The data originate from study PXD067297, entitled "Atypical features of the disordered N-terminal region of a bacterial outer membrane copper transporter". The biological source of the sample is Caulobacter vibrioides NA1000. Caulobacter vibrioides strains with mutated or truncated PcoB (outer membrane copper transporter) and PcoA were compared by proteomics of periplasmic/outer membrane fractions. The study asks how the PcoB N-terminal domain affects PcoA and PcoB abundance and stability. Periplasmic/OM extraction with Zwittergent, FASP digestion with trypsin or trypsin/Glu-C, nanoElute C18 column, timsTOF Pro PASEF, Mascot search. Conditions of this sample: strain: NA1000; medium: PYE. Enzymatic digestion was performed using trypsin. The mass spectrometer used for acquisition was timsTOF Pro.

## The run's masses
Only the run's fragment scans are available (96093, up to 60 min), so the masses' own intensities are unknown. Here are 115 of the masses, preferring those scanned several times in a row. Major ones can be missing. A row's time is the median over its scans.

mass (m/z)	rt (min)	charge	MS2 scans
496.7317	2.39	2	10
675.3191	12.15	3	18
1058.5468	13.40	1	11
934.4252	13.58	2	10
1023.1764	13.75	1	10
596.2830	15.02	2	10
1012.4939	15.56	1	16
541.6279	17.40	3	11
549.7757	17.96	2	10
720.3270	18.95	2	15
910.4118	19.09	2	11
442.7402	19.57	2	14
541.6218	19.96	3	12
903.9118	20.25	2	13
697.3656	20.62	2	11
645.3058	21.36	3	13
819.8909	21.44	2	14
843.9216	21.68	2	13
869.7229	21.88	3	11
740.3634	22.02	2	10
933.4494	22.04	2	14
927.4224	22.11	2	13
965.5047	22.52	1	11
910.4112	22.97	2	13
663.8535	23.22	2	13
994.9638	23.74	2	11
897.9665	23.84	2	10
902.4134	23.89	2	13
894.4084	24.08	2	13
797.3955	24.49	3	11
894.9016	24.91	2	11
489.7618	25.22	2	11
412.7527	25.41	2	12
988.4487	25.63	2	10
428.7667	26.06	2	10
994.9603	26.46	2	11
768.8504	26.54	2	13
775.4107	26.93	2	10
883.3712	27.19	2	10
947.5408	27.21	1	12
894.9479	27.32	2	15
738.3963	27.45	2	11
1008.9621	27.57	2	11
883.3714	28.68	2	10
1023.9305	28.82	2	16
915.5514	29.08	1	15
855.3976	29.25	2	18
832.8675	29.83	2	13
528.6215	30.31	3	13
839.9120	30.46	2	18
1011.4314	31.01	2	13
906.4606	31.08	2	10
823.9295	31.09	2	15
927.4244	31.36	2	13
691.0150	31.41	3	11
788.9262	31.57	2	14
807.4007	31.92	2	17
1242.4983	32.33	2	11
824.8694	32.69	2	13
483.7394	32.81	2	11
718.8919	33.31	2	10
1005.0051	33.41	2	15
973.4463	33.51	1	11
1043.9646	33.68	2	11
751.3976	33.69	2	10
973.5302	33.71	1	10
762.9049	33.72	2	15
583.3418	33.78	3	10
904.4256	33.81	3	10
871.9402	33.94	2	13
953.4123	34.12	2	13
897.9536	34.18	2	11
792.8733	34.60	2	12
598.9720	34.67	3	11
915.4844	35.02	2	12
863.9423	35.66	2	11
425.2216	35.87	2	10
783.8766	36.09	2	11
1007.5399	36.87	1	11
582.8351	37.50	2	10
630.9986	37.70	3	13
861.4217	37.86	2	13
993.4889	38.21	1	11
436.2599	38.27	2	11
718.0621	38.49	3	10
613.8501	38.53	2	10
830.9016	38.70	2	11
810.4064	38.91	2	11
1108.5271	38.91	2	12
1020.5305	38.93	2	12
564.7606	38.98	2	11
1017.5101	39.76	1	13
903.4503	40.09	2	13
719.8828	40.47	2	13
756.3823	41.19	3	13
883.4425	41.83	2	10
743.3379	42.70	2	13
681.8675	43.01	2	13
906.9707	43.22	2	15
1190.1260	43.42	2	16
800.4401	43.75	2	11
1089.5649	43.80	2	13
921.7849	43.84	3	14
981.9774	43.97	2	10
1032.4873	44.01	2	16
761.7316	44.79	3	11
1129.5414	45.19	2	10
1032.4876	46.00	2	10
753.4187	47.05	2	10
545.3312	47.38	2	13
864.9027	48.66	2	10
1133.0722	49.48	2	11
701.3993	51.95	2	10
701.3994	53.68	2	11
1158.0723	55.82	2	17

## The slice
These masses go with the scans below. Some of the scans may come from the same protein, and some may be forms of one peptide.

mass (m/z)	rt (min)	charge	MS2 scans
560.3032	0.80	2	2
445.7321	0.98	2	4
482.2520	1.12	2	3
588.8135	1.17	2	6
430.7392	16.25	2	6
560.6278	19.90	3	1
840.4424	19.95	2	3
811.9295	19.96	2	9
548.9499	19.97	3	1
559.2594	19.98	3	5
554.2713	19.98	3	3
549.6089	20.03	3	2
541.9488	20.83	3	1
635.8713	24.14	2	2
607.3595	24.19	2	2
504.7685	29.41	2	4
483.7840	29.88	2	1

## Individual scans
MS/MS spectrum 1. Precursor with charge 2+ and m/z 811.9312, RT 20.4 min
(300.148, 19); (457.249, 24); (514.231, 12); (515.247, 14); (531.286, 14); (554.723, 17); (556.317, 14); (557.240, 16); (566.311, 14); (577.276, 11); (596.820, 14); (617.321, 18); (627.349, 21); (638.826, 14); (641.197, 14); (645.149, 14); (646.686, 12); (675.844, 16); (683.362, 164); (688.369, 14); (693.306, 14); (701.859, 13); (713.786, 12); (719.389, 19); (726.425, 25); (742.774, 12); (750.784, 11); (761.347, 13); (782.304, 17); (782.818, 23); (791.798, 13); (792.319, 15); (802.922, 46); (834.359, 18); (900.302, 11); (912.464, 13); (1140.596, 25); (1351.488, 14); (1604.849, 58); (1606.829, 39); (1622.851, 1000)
Best match: EKPQEGEVVAVGPGAR
Confidence: 90%
Close rivals: nothing close
Fragment ions: 457.249 is y5 | 556.317 is y6 | 627.349 is y7 | 726.425 is y8 | 1140.596 is y12 | 683.362 is y14^2+ | 802.922 is parent-H2O^2+ | 1622.851 is parent

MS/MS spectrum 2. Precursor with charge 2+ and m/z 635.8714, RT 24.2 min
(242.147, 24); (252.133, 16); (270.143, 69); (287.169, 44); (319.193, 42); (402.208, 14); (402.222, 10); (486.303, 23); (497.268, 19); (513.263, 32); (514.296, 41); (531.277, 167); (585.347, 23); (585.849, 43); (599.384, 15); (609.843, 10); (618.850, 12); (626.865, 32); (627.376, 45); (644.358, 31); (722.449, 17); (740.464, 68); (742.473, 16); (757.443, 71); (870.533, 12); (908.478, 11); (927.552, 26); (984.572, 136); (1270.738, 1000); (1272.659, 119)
Best match: TK[Carbamidomethyl]GGIIIPDTAK
Confidence: 75%
Close rivals: nothing close
Fragment ions: 319.193 is y3 | 531.277 is y5 | 644.358 is y6 | 757.443 is y7 | 870.533 is y8 | 927.552 is y9 | 984.572 is y10 | 585.347 is y11^2+ | 287.169 is b2 | 514.296 is b5 | 627.376 is b6 | 740.464 is b7 | 513.263 is y5-H2O | 270.143 is b2-NH3 | 497.268 is b5-NH3 | 722.449 is b7-H2O | 486.303 is a5 | 599.384 is a6 | 626.865 is parent-H2O^2+ | 1270.738 is parent

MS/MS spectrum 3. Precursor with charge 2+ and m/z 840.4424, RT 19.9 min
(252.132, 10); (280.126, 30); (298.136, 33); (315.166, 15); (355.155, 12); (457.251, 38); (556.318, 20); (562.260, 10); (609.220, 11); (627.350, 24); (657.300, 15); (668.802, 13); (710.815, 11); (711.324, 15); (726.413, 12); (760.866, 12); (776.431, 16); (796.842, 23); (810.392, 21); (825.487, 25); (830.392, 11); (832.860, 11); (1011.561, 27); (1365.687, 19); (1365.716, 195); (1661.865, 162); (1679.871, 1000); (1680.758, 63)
Best match: EK[Carbamidomethyl]PQEGEVVAVGPGAR
Confidence: 25%
Close rivals: [Carbamidomethyl]-EKPQEGEVVAVGPGAR 15%
Fragment ions (top candidate): 457.251 is y5 | 556.318 is y6 | 627.350 is y7 | 726.413 is y8 | 825.487 is y9 | 1011.561 is y11 | 1365.716 is y14 | 315.166 is b2 | 298.136 is b2-NH3 | 1679.871 is parent

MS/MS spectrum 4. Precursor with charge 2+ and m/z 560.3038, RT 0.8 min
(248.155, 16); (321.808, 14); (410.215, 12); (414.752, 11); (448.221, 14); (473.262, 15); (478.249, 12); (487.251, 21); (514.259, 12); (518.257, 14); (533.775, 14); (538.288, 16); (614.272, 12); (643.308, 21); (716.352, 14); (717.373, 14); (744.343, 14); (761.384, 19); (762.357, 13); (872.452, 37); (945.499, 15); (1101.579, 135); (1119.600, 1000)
Best match: RVEEETKTK
Confidence: 90%
Close rivals: nothing close
Fragment ions: 514.259 is b4 | 643.308 is b5 | 744.343 is b6 | 872.452 is b7 | 487.251 is b8^2+ | 717.373 is y6-H2O | 945.499 is y8-H2O | 478.249 is b8-H2O^2+ | 1119.600 is parent

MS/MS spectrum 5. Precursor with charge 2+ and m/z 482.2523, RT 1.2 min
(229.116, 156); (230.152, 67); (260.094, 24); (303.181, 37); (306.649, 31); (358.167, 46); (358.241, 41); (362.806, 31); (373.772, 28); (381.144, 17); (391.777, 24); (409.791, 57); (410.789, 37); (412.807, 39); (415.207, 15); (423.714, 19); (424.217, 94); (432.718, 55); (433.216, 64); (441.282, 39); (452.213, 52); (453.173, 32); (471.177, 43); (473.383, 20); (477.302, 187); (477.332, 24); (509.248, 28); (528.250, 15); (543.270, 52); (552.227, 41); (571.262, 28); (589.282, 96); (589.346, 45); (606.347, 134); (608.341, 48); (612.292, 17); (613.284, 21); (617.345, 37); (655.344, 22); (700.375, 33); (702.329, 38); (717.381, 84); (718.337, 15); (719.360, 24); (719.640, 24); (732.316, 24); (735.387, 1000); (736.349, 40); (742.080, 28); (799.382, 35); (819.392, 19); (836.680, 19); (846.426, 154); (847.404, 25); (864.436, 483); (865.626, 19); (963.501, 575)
Best match: VEEETKTK
Confidence: 98%
Close rivals: nothing close
Fragment ions: 477.302 is y4 | 606.347 is y5 | 735.387 is y6 | 864.436 is y7 | 432.718 is y7^2+ | 229.116 is b2 | 358.167 is b3 | 230.152 is y2-H2O | 358.241 is y3-H2O | 717.381 is y6-H2O | 846.426 is y7-H2O | 847.404 is y7-NH3 | 423.714 is y7-H2O^2+ | 799.382 is b7-H2O | 963.501 is parent

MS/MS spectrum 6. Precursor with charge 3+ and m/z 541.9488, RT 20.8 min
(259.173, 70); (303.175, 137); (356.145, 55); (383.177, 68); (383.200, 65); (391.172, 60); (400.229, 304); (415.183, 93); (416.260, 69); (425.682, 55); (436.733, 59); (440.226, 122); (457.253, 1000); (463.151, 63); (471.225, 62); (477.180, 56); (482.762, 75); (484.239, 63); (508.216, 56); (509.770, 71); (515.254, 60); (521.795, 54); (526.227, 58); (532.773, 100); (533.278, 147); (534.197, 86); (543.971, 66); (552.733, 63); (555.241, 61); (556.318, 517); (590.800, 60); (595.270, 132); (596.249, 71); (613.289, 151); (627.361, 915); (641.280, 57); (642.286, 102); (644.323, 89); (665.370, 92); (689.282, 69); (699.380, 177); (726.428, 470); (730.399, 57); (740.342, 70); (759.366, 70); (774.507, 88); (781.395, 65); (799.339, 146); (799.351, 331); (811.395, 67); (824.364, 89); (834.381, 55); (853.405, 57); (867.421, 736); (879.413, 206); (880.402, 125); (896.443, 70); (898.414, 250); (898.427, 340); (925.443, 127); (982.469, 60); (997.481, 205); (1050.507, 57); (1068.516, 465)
Relative to scan 1, the neutral mass is about 0.98 Da heavier. Recurring here: scan 1's y5, y6, y7 and y8.
Best match: EKPQ[Deamidated]EGEVVAVGPGAR
Confidence: 95%
Close rivals: nothing close
Fragment ions: 303.175 is y3 | 400.229 is y4 | 457.253 is y5 | 556.318 is y6 | 627.361 is y7 | 726.428 is y8 | 484.239 is b4 | 613.289 is b5 | 799.351 is b7 | 898.414 is b8 | 997.481 is b9 | 1068.516 is b10 | 383.200 is y4-NH3 | 440.226 is y5-NH3 | 595.270 is b5-H2O | 596.249 is b5-NH3 | 391.172 is b7-H2O^2+ | 880.402 is b8-H2O | 1050.507 is b10-H2O | 356.145 is PQ[Deamidated]E internal | 415.183 is EGEV internal | 641.280 is PQ[Deamidated]EGEV internal

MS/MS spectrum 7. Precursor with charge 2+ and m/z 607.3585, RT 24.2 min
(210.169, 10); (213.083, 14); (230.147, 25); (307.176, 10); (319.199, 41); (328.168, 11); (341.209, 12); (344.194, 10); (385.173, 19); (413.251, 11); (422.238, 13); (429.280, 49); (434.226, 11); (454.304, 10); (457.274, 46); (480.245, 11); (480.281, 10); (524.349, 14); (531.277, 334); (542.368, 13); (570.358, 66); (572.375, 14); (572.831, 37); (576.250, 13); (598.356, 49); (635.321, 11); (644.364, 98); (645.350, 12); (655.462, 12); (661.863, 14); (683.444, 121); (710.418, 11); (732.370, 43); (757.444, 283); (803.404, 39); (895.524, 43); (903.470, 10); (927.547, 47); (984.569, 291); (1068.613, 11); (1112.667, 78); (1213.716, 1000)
Best match: TKGGIIIPDTAK
Confidence: 99%
Close rivals: nothing close
Fragment ions: 319.199 is y3 | 434.226 is y4 | 531.277 is y5 | 644.364 is y6 | 757.444 is y7 | 927.547 is y9 | 984.569 is y10 | 1112.667 is y11 | 230.147 is b2 | 344.194 is b4 | 457.274 is b5 | 570.358 is b6 | 683.444 is b7 | 895.524 is b9 | 429.280 is a5 | 542.368 is a6 | 598.356 is parent-H2O^2+ | 1213.716 is parent | 385.173 is PDTA internal

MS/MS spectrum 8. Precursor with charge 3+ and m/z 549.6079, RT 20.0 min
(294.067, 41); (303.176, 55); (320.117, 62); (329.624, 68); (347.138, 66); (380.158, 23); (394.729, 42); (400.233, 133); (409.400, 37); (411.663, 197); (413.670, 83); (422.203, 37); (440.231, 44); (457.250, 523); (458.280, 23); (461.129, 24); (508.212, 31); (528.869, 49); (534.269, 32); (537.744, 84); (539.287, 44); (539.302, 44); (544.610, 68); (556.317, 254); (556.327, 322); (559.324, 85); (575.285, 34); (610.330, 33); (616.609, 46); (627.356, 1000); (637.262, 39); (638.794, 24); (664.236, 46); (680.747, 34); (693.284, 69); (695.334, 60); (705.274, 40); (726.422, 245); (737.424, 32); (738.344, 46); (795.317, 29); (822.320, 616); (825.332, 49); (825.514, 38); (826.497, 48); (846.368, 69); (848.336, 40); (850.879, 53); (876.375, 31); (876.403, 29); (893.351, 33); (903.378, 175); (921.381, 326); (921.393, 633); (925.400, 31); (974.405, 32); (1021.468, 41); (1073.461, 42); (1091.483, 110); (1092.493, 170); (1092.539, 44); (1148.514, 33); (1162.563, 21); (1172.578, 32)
Relative to scan 1, the neutral mass is about 23.95 Da heavier. The peaks in common include that scan's y5, y6, y7 and y8. Moved by the same mass, divided by the ion's charge: scan 1's y14^2+ to 695.334.
Best match: EKPQEGEVVAVGPGAR, carrying an aluminium ion in place of three protons (+23.958 Da) at an undetermined site
Confidence: 90%
Close rivals: nothing close
Fragment ions: 303.176 is y3 | 400.233 is y4 | 457.250 is y5 | 556.317 is y6 | 627.356 is y7 | 726.422 is y8 | 695.334 is y14^2+ | 693.284 is b6 | 347.138 is b6^2+ | 822.320 is b7 | 411.663 is b7^2+ | 921.393 is b8 | 1091.483 is b10 | 440.231 is y5-NH3 | 539.287 is y6-NH3 | 610.330 is y7-NH3 | 903.378 is b8-H2O | 537.744 is b10-NH3^2+

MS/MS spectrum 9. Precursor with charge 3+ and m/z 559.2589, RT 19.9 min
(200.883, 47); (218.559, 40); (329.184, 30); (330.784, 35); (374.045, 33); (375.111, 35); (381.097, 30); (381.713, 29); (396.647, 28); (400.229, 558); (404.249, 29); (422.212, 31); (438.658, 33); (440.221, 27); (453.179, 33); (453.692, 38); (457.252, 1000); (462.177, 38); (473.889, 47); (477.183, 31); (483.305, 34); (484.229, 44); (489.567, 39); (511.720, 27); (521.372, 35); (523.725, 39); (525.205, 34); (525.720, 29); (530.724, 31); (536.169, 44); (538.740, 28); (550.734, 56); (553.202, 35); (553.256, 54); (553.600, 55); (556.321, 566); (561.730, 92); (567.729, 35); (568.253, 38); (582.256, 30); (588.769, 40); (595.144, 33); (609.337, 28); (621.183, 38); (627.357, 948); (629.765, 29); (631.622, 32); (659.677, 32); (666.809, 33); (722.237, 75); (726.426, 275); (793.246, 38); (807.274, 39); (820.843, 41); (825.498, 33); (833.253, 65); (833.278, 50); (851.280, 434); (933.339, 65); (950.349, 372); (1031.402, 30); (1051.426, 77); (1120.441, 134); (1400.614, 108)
Compared with scan 1, this peptide measures about 52.91 Da heavier. Recurring here: scan 1's y5, y6, y7 and y8.
Best match: EKPQEGEVVAVGPGAR with an iron(III) ion in place of three protons (+52.911 Da) (unlocalised)
Confidence: 90%
Close rivals: nothing close
Fragment ions: 400.229 is y4 | 457.252 is y5 | 556.321 is y6 | 627.357 is y7 | 726.426 is y8 | 825.498 is y9 | 536.169 is b4 | 722.237 is b6 | 851.280 is b7 | 950.349 is b8 | 525.205 is b9^2+ | 1120.441 is b10 | 440.221 is y5-NH3 | 833.253 is b7-H2O | 1031.402 is b9-H2O | 629.765 is b12-H2O^2+ | 553.256 is parent-H2O^3+

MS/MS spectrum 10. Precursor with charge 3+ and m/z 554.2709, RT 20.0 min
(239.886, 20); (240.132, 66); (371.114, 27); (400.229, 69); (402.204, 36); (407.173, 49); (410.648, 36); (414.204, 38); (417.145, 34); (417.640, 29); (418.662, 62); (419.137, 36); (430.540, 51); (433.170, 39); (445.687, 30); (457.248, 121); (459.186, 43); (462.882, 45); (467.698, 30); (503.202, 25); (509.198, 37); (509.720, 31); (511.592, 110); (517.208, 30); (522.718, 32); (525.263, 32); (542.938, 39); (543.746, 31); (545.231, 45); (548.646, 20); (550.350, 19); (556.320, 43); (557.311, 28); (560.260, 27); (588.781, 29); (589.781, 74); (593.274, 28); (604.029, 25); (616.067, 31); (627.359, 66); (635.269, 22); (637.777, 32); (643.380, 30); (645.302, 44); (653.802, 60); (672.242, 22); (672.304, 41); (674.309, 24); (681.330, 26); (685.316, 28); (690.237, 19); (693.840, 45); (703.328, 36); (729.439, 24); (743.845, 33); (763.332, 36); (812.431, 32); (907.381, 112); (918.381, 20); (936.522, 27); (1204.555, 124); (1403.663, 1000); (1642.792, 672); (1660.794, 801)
Relative to scan 1, the neutral mass is about 37.94 Da heavier. The peaks in common include scan 1's y5, y6 and y7.
Best match: EKPQEGEVVAVGPGAR with a calcium ion in place of two protons (+37.947 Da); the site is not settled
Confidence: 90%
Close rivals: nothing close
Fragment ions: 400.229 is y4 | 457.248 is y5 | 556.320 is y6 | 627.359 is y7 | 525.263 is y11^2+ | 589.781 is y12^2+ | 653.802 is y13^2+ | 1403.663 is y14 | 418.662 is b7^2+ | 1204.555 is b11 | 743.845 is b15^2+ | 645.302 is y13-NH3^2+ | 240.132 is b2-H2O | 459.186 is b8-H2O^2+ | 1660.794 is parent

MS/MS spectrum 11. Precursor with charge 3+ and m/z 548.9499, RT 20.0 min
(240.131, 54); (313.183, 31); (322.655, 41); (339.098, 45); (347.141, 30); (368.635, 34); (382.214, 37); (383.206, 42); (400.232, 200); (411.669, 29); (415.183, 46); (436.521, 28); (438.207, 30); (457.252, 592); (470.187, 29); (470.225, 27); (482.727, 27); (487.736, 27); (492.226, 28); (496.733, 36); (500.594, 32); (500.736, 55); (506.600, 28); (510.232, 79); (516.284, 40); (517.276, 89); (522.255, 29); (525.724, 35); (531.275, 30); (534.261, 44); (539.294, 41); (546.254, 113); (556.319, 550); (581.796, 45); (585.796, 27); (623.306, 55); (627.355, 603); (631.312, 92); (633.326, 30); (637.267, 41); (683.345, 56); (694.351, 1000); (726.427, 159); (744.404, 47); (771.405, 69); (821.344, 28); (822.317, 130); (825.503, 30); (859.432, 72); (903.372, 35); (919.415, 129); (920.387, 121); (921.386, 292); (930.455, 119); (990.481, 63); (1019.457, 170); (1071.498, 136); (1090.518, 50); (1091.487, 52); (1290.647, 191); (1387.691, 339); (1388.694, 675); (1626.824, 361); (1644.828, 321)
Against scan 1, this peptide measures about 21.98 Da heavier. Recurring here: scan 1's y5, y6, y7 and y8. Moved by the same mass, divided by the ion's charge: that scan's y14^2+ to 694.351.
Best match: EKPQEGEVVAVGPGAR and a sodium ion in place of a proton (+21.982 Da), position not fixed by the fragments
Confidence: 90%
Close rivals: nothing close
Fragment ions: 400.232 is y4 | 457.252 is y5 | 556.319 is y6 | 627.355 is y7 | 726.427 is y8 | 825.503 is y9 | 517.276 is y11^2+ | 581.796 is y12^2+ | 1290.647 is y13 | 1387.691 is y14 | 694.351 is y14^2+ | 919.415 is b8 | 623.306 is b12^2+ | 383.206 is y4-NH3 | 539.294 is y6-NH3 | 240.131 is b2-H2O | 500.736 is b9-H2O^2+ | 1071.498 is b10-H2O | 585.796 is b11-H2O^2+ | 1644.828 is parent

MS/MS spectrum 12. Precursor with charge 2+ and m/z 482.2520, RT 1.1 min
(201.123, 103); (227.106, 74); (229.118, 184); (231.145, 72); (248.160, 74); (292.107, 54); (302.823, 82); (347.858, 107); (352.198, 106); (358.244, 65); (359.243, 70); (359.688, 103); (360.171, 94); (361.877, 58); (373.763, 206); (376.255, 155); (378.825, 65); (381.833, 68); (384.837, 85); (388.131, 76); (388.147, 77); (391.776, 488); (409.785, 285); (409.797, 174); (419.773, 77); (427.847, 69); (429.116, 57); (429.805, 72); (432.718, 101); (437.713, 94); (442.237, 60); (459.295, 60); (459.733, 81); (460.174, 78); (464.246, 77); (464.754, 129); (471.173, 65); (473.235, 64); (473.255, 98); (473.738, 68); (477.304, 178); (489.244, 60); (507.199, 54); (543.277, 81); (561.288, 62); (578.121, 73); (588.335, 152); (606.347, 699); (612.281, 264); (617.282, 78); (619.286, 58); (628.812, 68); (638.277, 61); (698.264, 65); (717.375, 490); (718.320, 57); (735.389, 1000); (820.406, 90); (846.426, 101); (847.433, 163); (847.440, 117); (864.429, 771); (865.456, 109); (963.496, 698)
The same precursor as scan 5 and at about the same time. The peaks in common include that scan's b2, y4, y5, y6, y7 and y7^2+.
Best match: VEEETKTK
Confidence: 99%
Close rivals: nothing close
Fragment ions: 248.160 is y2 | 376.255 is y3 | 477.304 is y4 | 606.347 is y5 | 735.389 is y6 | 864.429 is y7 | 432.718 is y7^2+ | 229.118 is b2 | 358.244 is y3-H2O | 459.295 is y4-H2O | 588.335 is y5-H2O | 717.375 is y6-H2O | 359.688 is y6-NH3^2+ | 846.426 is y7-H2O | 201.123 is a2 | 473.738 is parent-NH3^2+ | 963.496 is parent

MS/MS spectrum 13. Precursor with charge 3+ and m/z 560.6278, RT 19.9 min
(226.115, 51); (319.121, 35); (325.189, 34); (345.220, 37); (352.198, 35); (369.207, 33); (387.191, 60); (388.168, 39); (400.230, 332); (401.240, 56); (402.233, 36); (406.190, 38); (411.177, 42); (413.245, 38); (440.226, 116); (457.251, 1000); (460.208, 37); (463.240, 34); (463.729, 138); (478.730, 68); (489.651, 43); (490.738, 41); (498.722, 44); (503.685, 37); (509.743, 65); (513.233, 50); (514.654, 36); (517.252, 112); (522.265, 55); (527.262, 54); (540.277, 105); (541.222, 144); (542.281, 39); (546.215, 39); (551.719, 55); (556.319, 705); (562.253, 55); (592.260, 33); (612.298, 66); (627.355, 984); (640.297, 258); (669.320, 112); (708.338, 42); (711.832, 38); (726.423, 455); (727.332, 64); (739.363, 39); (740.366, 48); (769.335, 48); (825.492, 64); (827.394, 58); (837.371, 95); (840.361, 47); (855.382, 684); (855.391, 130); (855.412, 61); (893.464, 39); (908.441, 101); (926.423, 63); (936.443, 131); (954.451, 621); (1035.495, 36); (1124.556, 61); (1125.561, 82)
Compared with scan 1, this peptide measures about 57.01 Da heavier. The peaks in common include that scan's y5, y6, y7 and y8.
Best match: EK[Carbamidomethyl]PQEGEVVAVGPGAR
Confidence: 60%
Close rivals: [Carbamidomethyl]-EKPQEGEVVAVGPGAR 10%
Fragment ions (top candidate): 400.230 is y4 | 457.251 is y5 | 556.319 is y6 | 627.355 is y7 | 726.423 is y8 | 825.492 is y9 | 540.277 is b4 | 669.320 is b5 | 855.382 is b7 | 954.451 is b8 | 527.262 is b9^2+ | 1124.556 is b10 | 440.226 is y5-NH3 | 522.265 is b4-H2O | 837.371 is b7-H2O | 936.443 is b8-H2O | 325.189 is AVGP internal | 541.222 is PQEGE internal | 640.297 is PQEGEV internal | 1125.561 is b10 iso1

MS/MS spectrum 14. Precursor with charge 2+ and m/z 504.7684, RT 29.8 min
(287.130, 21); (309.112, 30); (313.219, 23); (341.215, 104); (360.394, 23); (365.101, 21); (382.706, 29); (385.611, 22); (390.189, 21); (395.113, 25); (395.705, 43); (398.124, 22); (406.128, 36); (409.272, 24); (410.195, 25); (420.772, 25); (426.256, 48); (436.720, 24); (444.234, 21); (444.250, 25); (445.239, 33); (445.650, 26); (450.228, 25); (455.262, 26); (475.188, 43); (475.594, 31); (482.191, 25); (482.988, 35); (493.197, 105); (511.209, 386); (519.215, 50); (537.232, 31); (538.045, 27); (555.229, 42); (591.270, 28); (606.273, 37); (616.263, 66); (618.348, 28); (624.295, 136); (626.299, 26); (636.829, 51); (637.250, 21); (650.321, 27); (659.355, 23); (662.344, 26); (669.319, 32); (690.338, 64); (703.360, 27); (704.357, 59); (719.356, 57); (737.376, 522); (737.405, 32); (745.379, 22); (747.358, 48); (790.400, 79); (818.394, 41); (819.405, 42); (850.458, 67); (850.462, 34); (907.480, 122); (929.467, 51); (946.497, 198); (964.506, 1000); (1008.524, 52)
Best match: GGIIIPDTAK plus an aluminium ion in place of three protons (+23.958 Da), site not determined
Confidence: 30%
Close rivals: nothing close
Fragment ions: 555.229 is y5 | 341.215 is b4 | 690.338 is b7 | 537.232 is y5-H2O | 650.321 is y6-H2O | 662.344 is a7 | 1008.524 is parent

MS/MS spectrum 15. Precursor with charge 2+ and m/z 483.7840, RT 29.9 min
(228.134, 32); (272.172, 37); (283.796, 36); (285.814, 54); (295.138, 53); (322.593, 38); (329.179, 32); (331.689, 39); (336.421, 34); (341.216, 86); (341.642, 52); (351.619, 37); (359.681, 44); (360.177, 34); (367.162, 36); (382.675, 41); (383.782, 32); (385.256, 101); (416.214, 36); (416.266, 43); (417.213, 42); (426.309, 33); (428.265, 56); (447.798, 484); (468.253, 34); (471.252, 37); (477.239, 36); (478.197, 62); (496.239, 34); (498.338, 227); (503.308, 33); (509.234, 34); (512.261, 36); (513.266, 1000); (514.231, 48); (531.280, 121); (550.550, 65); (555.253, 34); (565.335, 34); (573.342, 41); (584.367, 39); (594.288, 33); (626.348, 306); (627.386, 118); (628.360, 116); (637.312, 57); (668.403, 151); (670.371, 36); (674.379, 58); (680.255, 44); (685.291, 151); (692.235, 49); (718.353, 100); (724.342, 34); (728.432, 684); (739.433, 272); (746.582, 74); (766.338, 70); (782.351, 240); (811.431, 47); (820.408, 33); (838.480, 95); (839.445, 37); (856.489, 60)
Best match: GGIIIPDT[Dehydrated]AK
Confidence: 20%
Close rivals: GGIIIPD[Dehydrated]TAK 15%
Fragment ions (top candidate): 416.214 is y4 | 513.266 is y5 | 626.348 is y6 | 739.433 is y7 | 228.134 is b3 | 341.216 is b4 | 496.239 is y5-NH3 | 367.162 is PDT[Dehydrated]A internal

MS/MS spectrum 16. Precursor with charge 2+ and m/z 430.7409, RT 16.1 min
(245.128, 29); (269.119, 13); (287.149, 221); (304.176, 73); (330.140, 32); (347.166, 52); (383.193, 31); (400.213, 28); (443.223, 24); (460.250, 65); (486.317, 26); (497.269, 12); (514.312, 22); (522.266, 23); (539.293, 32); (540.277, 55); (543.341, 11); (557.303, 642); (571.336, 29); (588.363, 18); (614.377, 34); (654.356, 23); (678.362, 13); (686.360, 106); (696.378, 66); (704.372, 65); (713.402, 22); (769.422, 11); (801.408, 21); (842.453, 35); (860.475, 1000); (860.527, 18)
Best match: FRPLGDR
Confidence: 99%
Close rivals: nothing close
Fragment ions: 347.166 is y3 | 460.250 is y4 | 557.303 is y5 | 713.402 is y6 | 304.176 is b2 | 514.312 is b4 | 571.336 is b5 | 686.360 is b6 | 330.140 is y3-NH3 | 443.223 is y4-NH3 | 539.293 is y5-H2O | 540.277 is y5-NH3 | 696.378 is y6-NH3 | 287.149 is b2-NH3 | 486.317 is a4 | 543.341 is a5 | 860.475 is parent | 383.193 is PLGD internal

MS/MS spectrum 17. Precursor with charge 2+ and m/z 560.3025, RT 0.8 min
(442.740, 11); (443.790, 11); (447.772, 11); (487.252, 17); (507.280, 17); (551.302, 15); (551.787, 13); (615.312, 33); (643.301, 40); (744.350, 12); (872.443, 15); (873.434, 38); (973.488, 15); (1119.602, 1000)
The same precursor as scan 4 and at about the same time. The peaks in common include that scan's b5, b6, b7 and b8^2+.
Best match: RVEEETKTK
Confidence: 90%
Close rivals: nothing close
Fragment ions: 643.301 is b5 | 744.350 is b6 | 872.443 is b7 | 973.488 is b8 | 487.252 is b8^2+ | 551.787 is parent-NH3^2+ | 1119.602 is parent

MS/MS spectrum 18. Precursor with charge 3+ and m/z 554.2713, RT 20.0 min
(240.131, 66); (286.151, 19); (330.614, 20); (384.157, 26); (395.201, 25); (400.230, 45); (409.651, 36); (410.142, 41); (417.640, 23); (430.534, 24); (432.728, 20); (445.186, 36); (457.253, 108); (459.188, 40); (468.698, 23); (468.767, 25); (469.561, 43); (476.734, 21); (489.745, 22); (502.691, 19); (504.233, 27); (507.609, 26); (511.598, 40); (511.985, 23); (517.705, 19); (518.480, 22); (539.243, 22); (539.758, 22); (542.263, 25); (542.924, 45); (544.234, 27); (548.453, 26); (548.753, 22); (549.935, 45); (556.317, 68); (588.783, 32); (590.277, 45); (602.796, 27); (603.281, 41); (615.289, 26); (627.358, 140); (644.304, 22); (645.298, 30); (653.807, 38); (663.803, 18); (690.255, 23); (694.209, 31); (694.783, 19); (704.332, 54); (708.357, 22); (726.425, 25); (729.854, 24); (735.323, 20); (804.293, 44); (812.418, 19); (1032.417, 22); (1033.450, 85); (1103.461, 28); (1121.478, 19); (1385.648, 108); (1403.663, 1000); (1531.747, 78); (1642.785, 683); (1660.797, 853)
Same precursor as scan 10 and at about the same time. The peaks in common include that scan's y4, y5, y6, y7, y13^2+ and y14.
Best match: EKPQEGEVVAVGPGAR and a calcium ion in place of two protons (+37.947 Da), position not fixed by the fragments
Confidence: 90%
Close rivals: nothing close
Fragment ions: 400.230 is y4 | 457.253 is y5 | 556.317 is y6 | 627.358 is y7 | 726.425 is y8 | 653.807 is y13^2+ | 1403.663 is y14 | 1531.747 is y15 | 286.151 is y3-NH3 | 645.298 is y13-NH3^2+ | 1385.648 is y14-H2O | 240.131 is b2-H2O | 409.651 is b7-H2O^2+ | 410.142 is b7-NH3^2+ | 459.188 is b8-H2O^2+ | 544.234 is b10-H2O^2+ | 1660.797 is parent

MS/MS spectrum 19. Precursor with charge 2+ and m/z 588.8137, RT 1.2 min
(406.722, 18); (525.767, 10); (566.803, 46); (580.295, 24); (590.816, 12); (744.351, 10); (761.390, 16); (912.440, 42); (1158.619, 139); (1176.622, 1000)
Best match: RVEEETK[Carbamidomethyl]TK
Confidence: 40%
Close rivals: nothing close
Fragment ions: 744.351 is b6 | 912.440 is b7-NH3 | 580.295 is parent-NH3^2+ | 1176.622 is parent

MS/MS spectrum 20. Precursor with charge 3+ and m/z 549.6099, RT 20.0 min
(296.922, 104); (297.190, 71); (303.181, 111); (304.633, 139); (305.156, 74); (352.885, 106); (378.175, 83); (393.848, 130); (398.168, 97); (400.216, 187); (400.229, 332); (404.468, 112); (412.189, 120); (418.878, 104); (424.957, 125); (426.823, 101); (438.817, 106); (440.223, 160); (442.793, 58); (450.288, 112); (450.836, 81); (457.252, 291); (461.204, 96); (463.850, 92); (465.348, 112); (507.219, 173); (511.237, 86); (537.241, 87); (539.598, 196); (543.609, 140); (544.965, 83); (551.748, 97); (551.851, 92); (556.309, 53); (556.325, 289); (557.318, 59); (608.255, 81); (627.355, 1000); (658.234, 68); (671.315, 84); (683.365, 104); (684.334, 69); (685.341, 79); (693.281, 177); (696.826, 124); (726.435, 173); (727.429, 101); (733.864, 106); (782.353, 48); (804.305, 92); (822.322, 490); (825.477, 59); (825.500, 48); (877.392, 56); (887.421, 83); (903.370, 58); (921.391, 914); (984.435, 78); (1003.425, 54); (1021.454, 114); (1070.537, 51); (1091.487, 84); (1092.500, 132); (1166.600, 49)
The same precursor as scan 8 and at about the same time. A modification may sit on another residue here, which would move the fragments between the two sites. The peaks in common include that scan's b8, b10, y3, y4, y5, y6, y7 and y8.
Best match: EKPQEGEVVAVGPGAR with an aluminium ion in place of three protons (+23.958 Da) (unlocalised)
Confidence: 90%
Close rivals: nothing close
Fragment ions: 303.181 is y3 | 400.229 is y4 | 457.252 is y5 | 556.325 is y6 | 627.355 is y7 | 726.435 is y8 | 825.500 is y9 | 683.365 is y14^2+ | 507.219 is b4 | 693.281 is b6 | 822.322 is b7 | 921.391 is b8 | 461.204 is b8^2+ | 1091.487 is b10 | 440.223 is y5-NH3 | 804.305 is b7-H2O | 903.370 is b8-H2O | 1003.425 is b9-NH3 | 537.241 is b10-H2O^2+ | 543.609 is parent-H2O^3+

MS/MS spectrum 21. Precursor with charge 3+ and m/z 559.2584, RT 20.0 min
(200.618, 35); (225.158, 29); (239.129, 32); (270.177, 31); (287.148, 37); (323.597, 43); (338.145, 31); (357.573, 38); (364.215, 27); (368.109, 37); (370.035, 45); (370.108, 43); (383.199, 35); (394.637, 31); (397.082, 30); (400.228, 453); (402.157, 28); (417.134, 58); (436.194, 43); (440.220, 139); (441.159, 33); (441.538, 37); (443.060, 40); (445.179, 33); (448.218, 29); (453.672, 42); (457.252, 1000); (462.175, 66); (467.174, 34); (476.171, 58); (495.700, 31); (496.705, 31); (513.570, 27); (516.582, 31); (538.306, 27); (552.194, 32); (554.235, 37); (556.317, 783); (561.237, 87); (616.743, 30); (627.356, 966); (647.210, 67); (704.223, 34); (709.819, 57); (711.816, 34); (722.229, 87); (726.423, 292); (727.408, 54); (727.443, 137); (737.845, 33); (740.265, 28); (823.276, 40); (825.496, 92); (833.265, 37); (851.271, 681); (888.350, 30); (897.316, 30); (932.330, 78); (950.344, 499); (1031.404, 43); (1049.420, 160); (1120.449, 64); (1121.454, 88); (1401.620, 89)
The same precursor as scan 9 and at about the same time. A modification may sit on another residue here, which would move the fragments between the two sites. The peaks in common include that scan's b8, b10, y4, y5, y6, y7, y8 and y9.
Best match: EKPQEGEVVAVGPGAR with an iron(III) ion in place of three protons (+52.911 Da) (unlocalised)
Confidence: 90%
Close rivals: nothing close
Fragment ions: 400.228 is y4 | 200.618 is y4^2+ | 457.252 is y5 | 556.317 is y6 | 627.356 is y7 | 726.423 is y8 | 825.496 is y9 | 709.819 is y14^2+ | 722.229 is b6 | 851.271 is b7 | 950.344 is b8 | 1049.420 is b9 | 1120.449 is b10 | 383.199 is y4-NH3 | 440.220 is y5-NH3 | 647.210 is b5-H2O | 704.223 is b6-H2O | 833.265 is b7-H2O | 417.134 is b7-H2O^2+ | 932.330 is b8-H2O | 1031.404 is b9-H2O | 823.276 is a7 | 1121.454 is b10 iso1

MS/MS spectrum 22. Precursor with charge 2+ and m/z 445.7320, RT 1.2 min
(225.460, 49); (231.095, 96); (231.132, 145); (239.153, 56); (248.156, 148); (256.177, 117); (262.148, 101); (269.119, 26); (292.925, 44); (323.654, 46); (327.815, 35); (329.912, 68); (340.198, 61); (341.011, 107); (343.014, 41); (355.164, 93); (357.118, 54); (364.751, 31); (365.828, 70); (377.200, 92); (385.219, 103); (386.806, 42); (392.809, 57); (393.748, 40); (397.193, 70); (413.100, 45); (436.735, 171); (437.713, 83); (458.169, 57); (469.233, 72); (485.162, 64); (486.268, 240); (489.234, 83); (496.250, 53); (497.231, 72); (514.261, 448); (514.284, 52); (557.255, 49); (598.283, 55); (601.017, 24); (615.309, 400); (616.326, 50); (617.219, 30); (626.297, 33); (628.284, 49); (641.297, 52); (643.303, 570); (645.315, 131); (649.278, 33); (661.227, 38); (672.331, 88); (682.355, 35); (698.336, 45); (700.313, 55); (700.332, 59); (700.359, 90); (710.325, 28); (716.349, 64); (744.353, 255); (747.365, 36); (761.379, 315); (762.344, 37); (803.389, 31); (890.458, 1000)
Relative to scan 4, the neutral mass is about 229.14 Da lighter. Recurring here: scan 4's b4, b5 and b6.
Best match: RVEEETK
Confidence: 90%
Close rivals: nothing close
Fragment ions: 248.156 is y2 | 377.200 is y3 | 256.177 is b2 | 385.219 is b3 | 514.261 is b4 | 643.303 is b5 | 744.353 is b6 | 231.132 is y2-NH3 | 716.349 is y6-H2O | 239.153 is b2-NH3 | 496.250 is b4-H2O | 497.231 is b4-NH3 | 486.268 is a4 | 615.309 is a5 | 436.735 is parent-H2O^2+ | 890.458 is parent

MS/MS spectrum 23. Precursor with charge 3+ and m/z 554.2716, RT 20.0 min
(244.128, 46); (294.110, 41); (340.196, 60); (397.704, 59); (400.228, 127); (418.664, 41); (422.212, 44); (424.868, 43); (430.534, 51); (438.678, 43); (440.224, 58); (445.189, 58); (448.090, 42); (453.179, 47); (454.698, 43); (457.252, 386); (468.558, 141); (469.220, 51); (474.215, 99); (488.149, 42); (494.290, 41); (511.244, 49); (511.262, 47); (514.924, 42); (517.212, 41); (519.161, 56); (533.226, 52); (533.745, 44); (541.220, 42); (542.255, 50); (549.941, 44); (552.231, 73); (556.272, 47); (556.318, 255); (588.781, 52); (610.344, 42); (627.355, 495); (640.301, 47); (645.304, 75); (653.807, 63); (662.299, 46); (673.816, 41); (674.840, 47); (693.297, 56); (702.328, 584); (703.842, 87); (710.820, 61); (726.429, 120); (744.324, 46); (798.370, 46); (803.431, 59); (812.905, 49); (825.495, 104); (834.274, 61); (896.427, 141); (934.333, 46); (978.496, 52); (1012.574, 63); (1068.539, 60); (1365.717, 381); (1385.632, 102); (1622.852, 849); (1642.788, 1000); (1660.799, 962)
The same precursor as scan 18 and at about the same time. A modification may sit on another residue here, which would move the fragments between the two sites. The peaks in common include scan 18's y4, y5, y6, y7, y8 and y13^2+.
Best match: EKPQEGEVVAVGPGAR and a calcium ion in place of two protons (+37.947 Da), position not fixed by the fragments
Confidence: 90%
Close rivals: nothing close
Fragment ions: 400.228 is y4 | 457.252 is y5 | 556.318 is y6 | 627.355 is y7 | 726.429 is y8 | 825.495 is y9 | 653.807 is y13^2+ | 702.328 is y14^2+ | 468.558 is y14^3+ | 418.664 is b7^2+ | 440.224 is y5-NH3 | 645.304 is y13-NH3^2+ | 1385.632 is y14-H2O | 1660.799 is parent

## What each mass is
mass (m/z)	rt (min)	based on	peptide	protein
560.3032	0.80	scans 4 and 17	RVEEETKTK	groES
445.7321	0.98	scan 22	RVEEETK	groES
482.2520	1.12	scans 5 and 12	VEEETKTK	groES
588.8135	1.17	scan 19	RVEEETK[Carbamidomethyl]TK (only a guess)	groES, if the peptide is right
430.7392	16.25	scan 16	FRPLGDR	groES
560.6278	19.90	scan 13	EK[Carbamidomethyl]PQEGEVVAVGPGAR (uncertain)	groES, if the peptide is right
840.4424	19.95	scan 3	EK[Carbamidomethyl]PQEGEVVAVGPGAR (only a guess)	groES, if the peptide is right
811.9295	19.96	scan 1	EKPQEGEVVAVGPGAR	groES
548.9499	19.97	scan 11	EKPQEGEVVAVGPGAR with a sodium ion in place of a proton (+21.982 Da) (unlocalised)	groES
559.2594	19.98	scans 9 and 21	EKPQEGEVVAVGPGAR with an iron(III) ion in place of three protons (+52.911 Da); the site is not settled	groES
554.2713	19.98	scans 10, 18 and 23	EKPQEGEVVAVGPGAR with a calcium ion in place of two protons (+37.947 Da) (unlocalised)	groES
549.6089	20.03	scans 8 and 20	EKPQEGEVVAVGPGAR + an aluminium ion in place of three protons (+23.958 Da) (site open)	groES
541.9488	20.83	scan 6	EKPQ[Deamidated]EGEVVAVGPGAR	groES
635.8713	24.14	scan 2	TK[Carbamidomethyl]GGIIIPDTAK (uncertain)	groES, if the peptide is right
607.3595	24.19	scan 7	TKGGIIIPDTAK	groES
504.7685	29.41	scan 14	GGIIIPDTAK with an aluminium ion in place of three protons (+23.958 Da) (unlocalised) (only a guess)	groES, if the peptide is right
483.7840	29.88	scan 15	GGIIIPDT[Dehydrated]AK (only a guess)	groES, if the peptide is right

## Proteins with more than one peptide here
- Scans 1, 4, 5, 6, 7, 8, 9, 10, 11, 12, 16, 17, 18, 20, 21, 22 and 23: 6 peptides of Co-chaperonin GroES (groES, B8H164). These scans cover residues 3-9 and 14-48 of its 96 residues. Scans 2, 3, 13, 14, 15 and 19 may belong here too.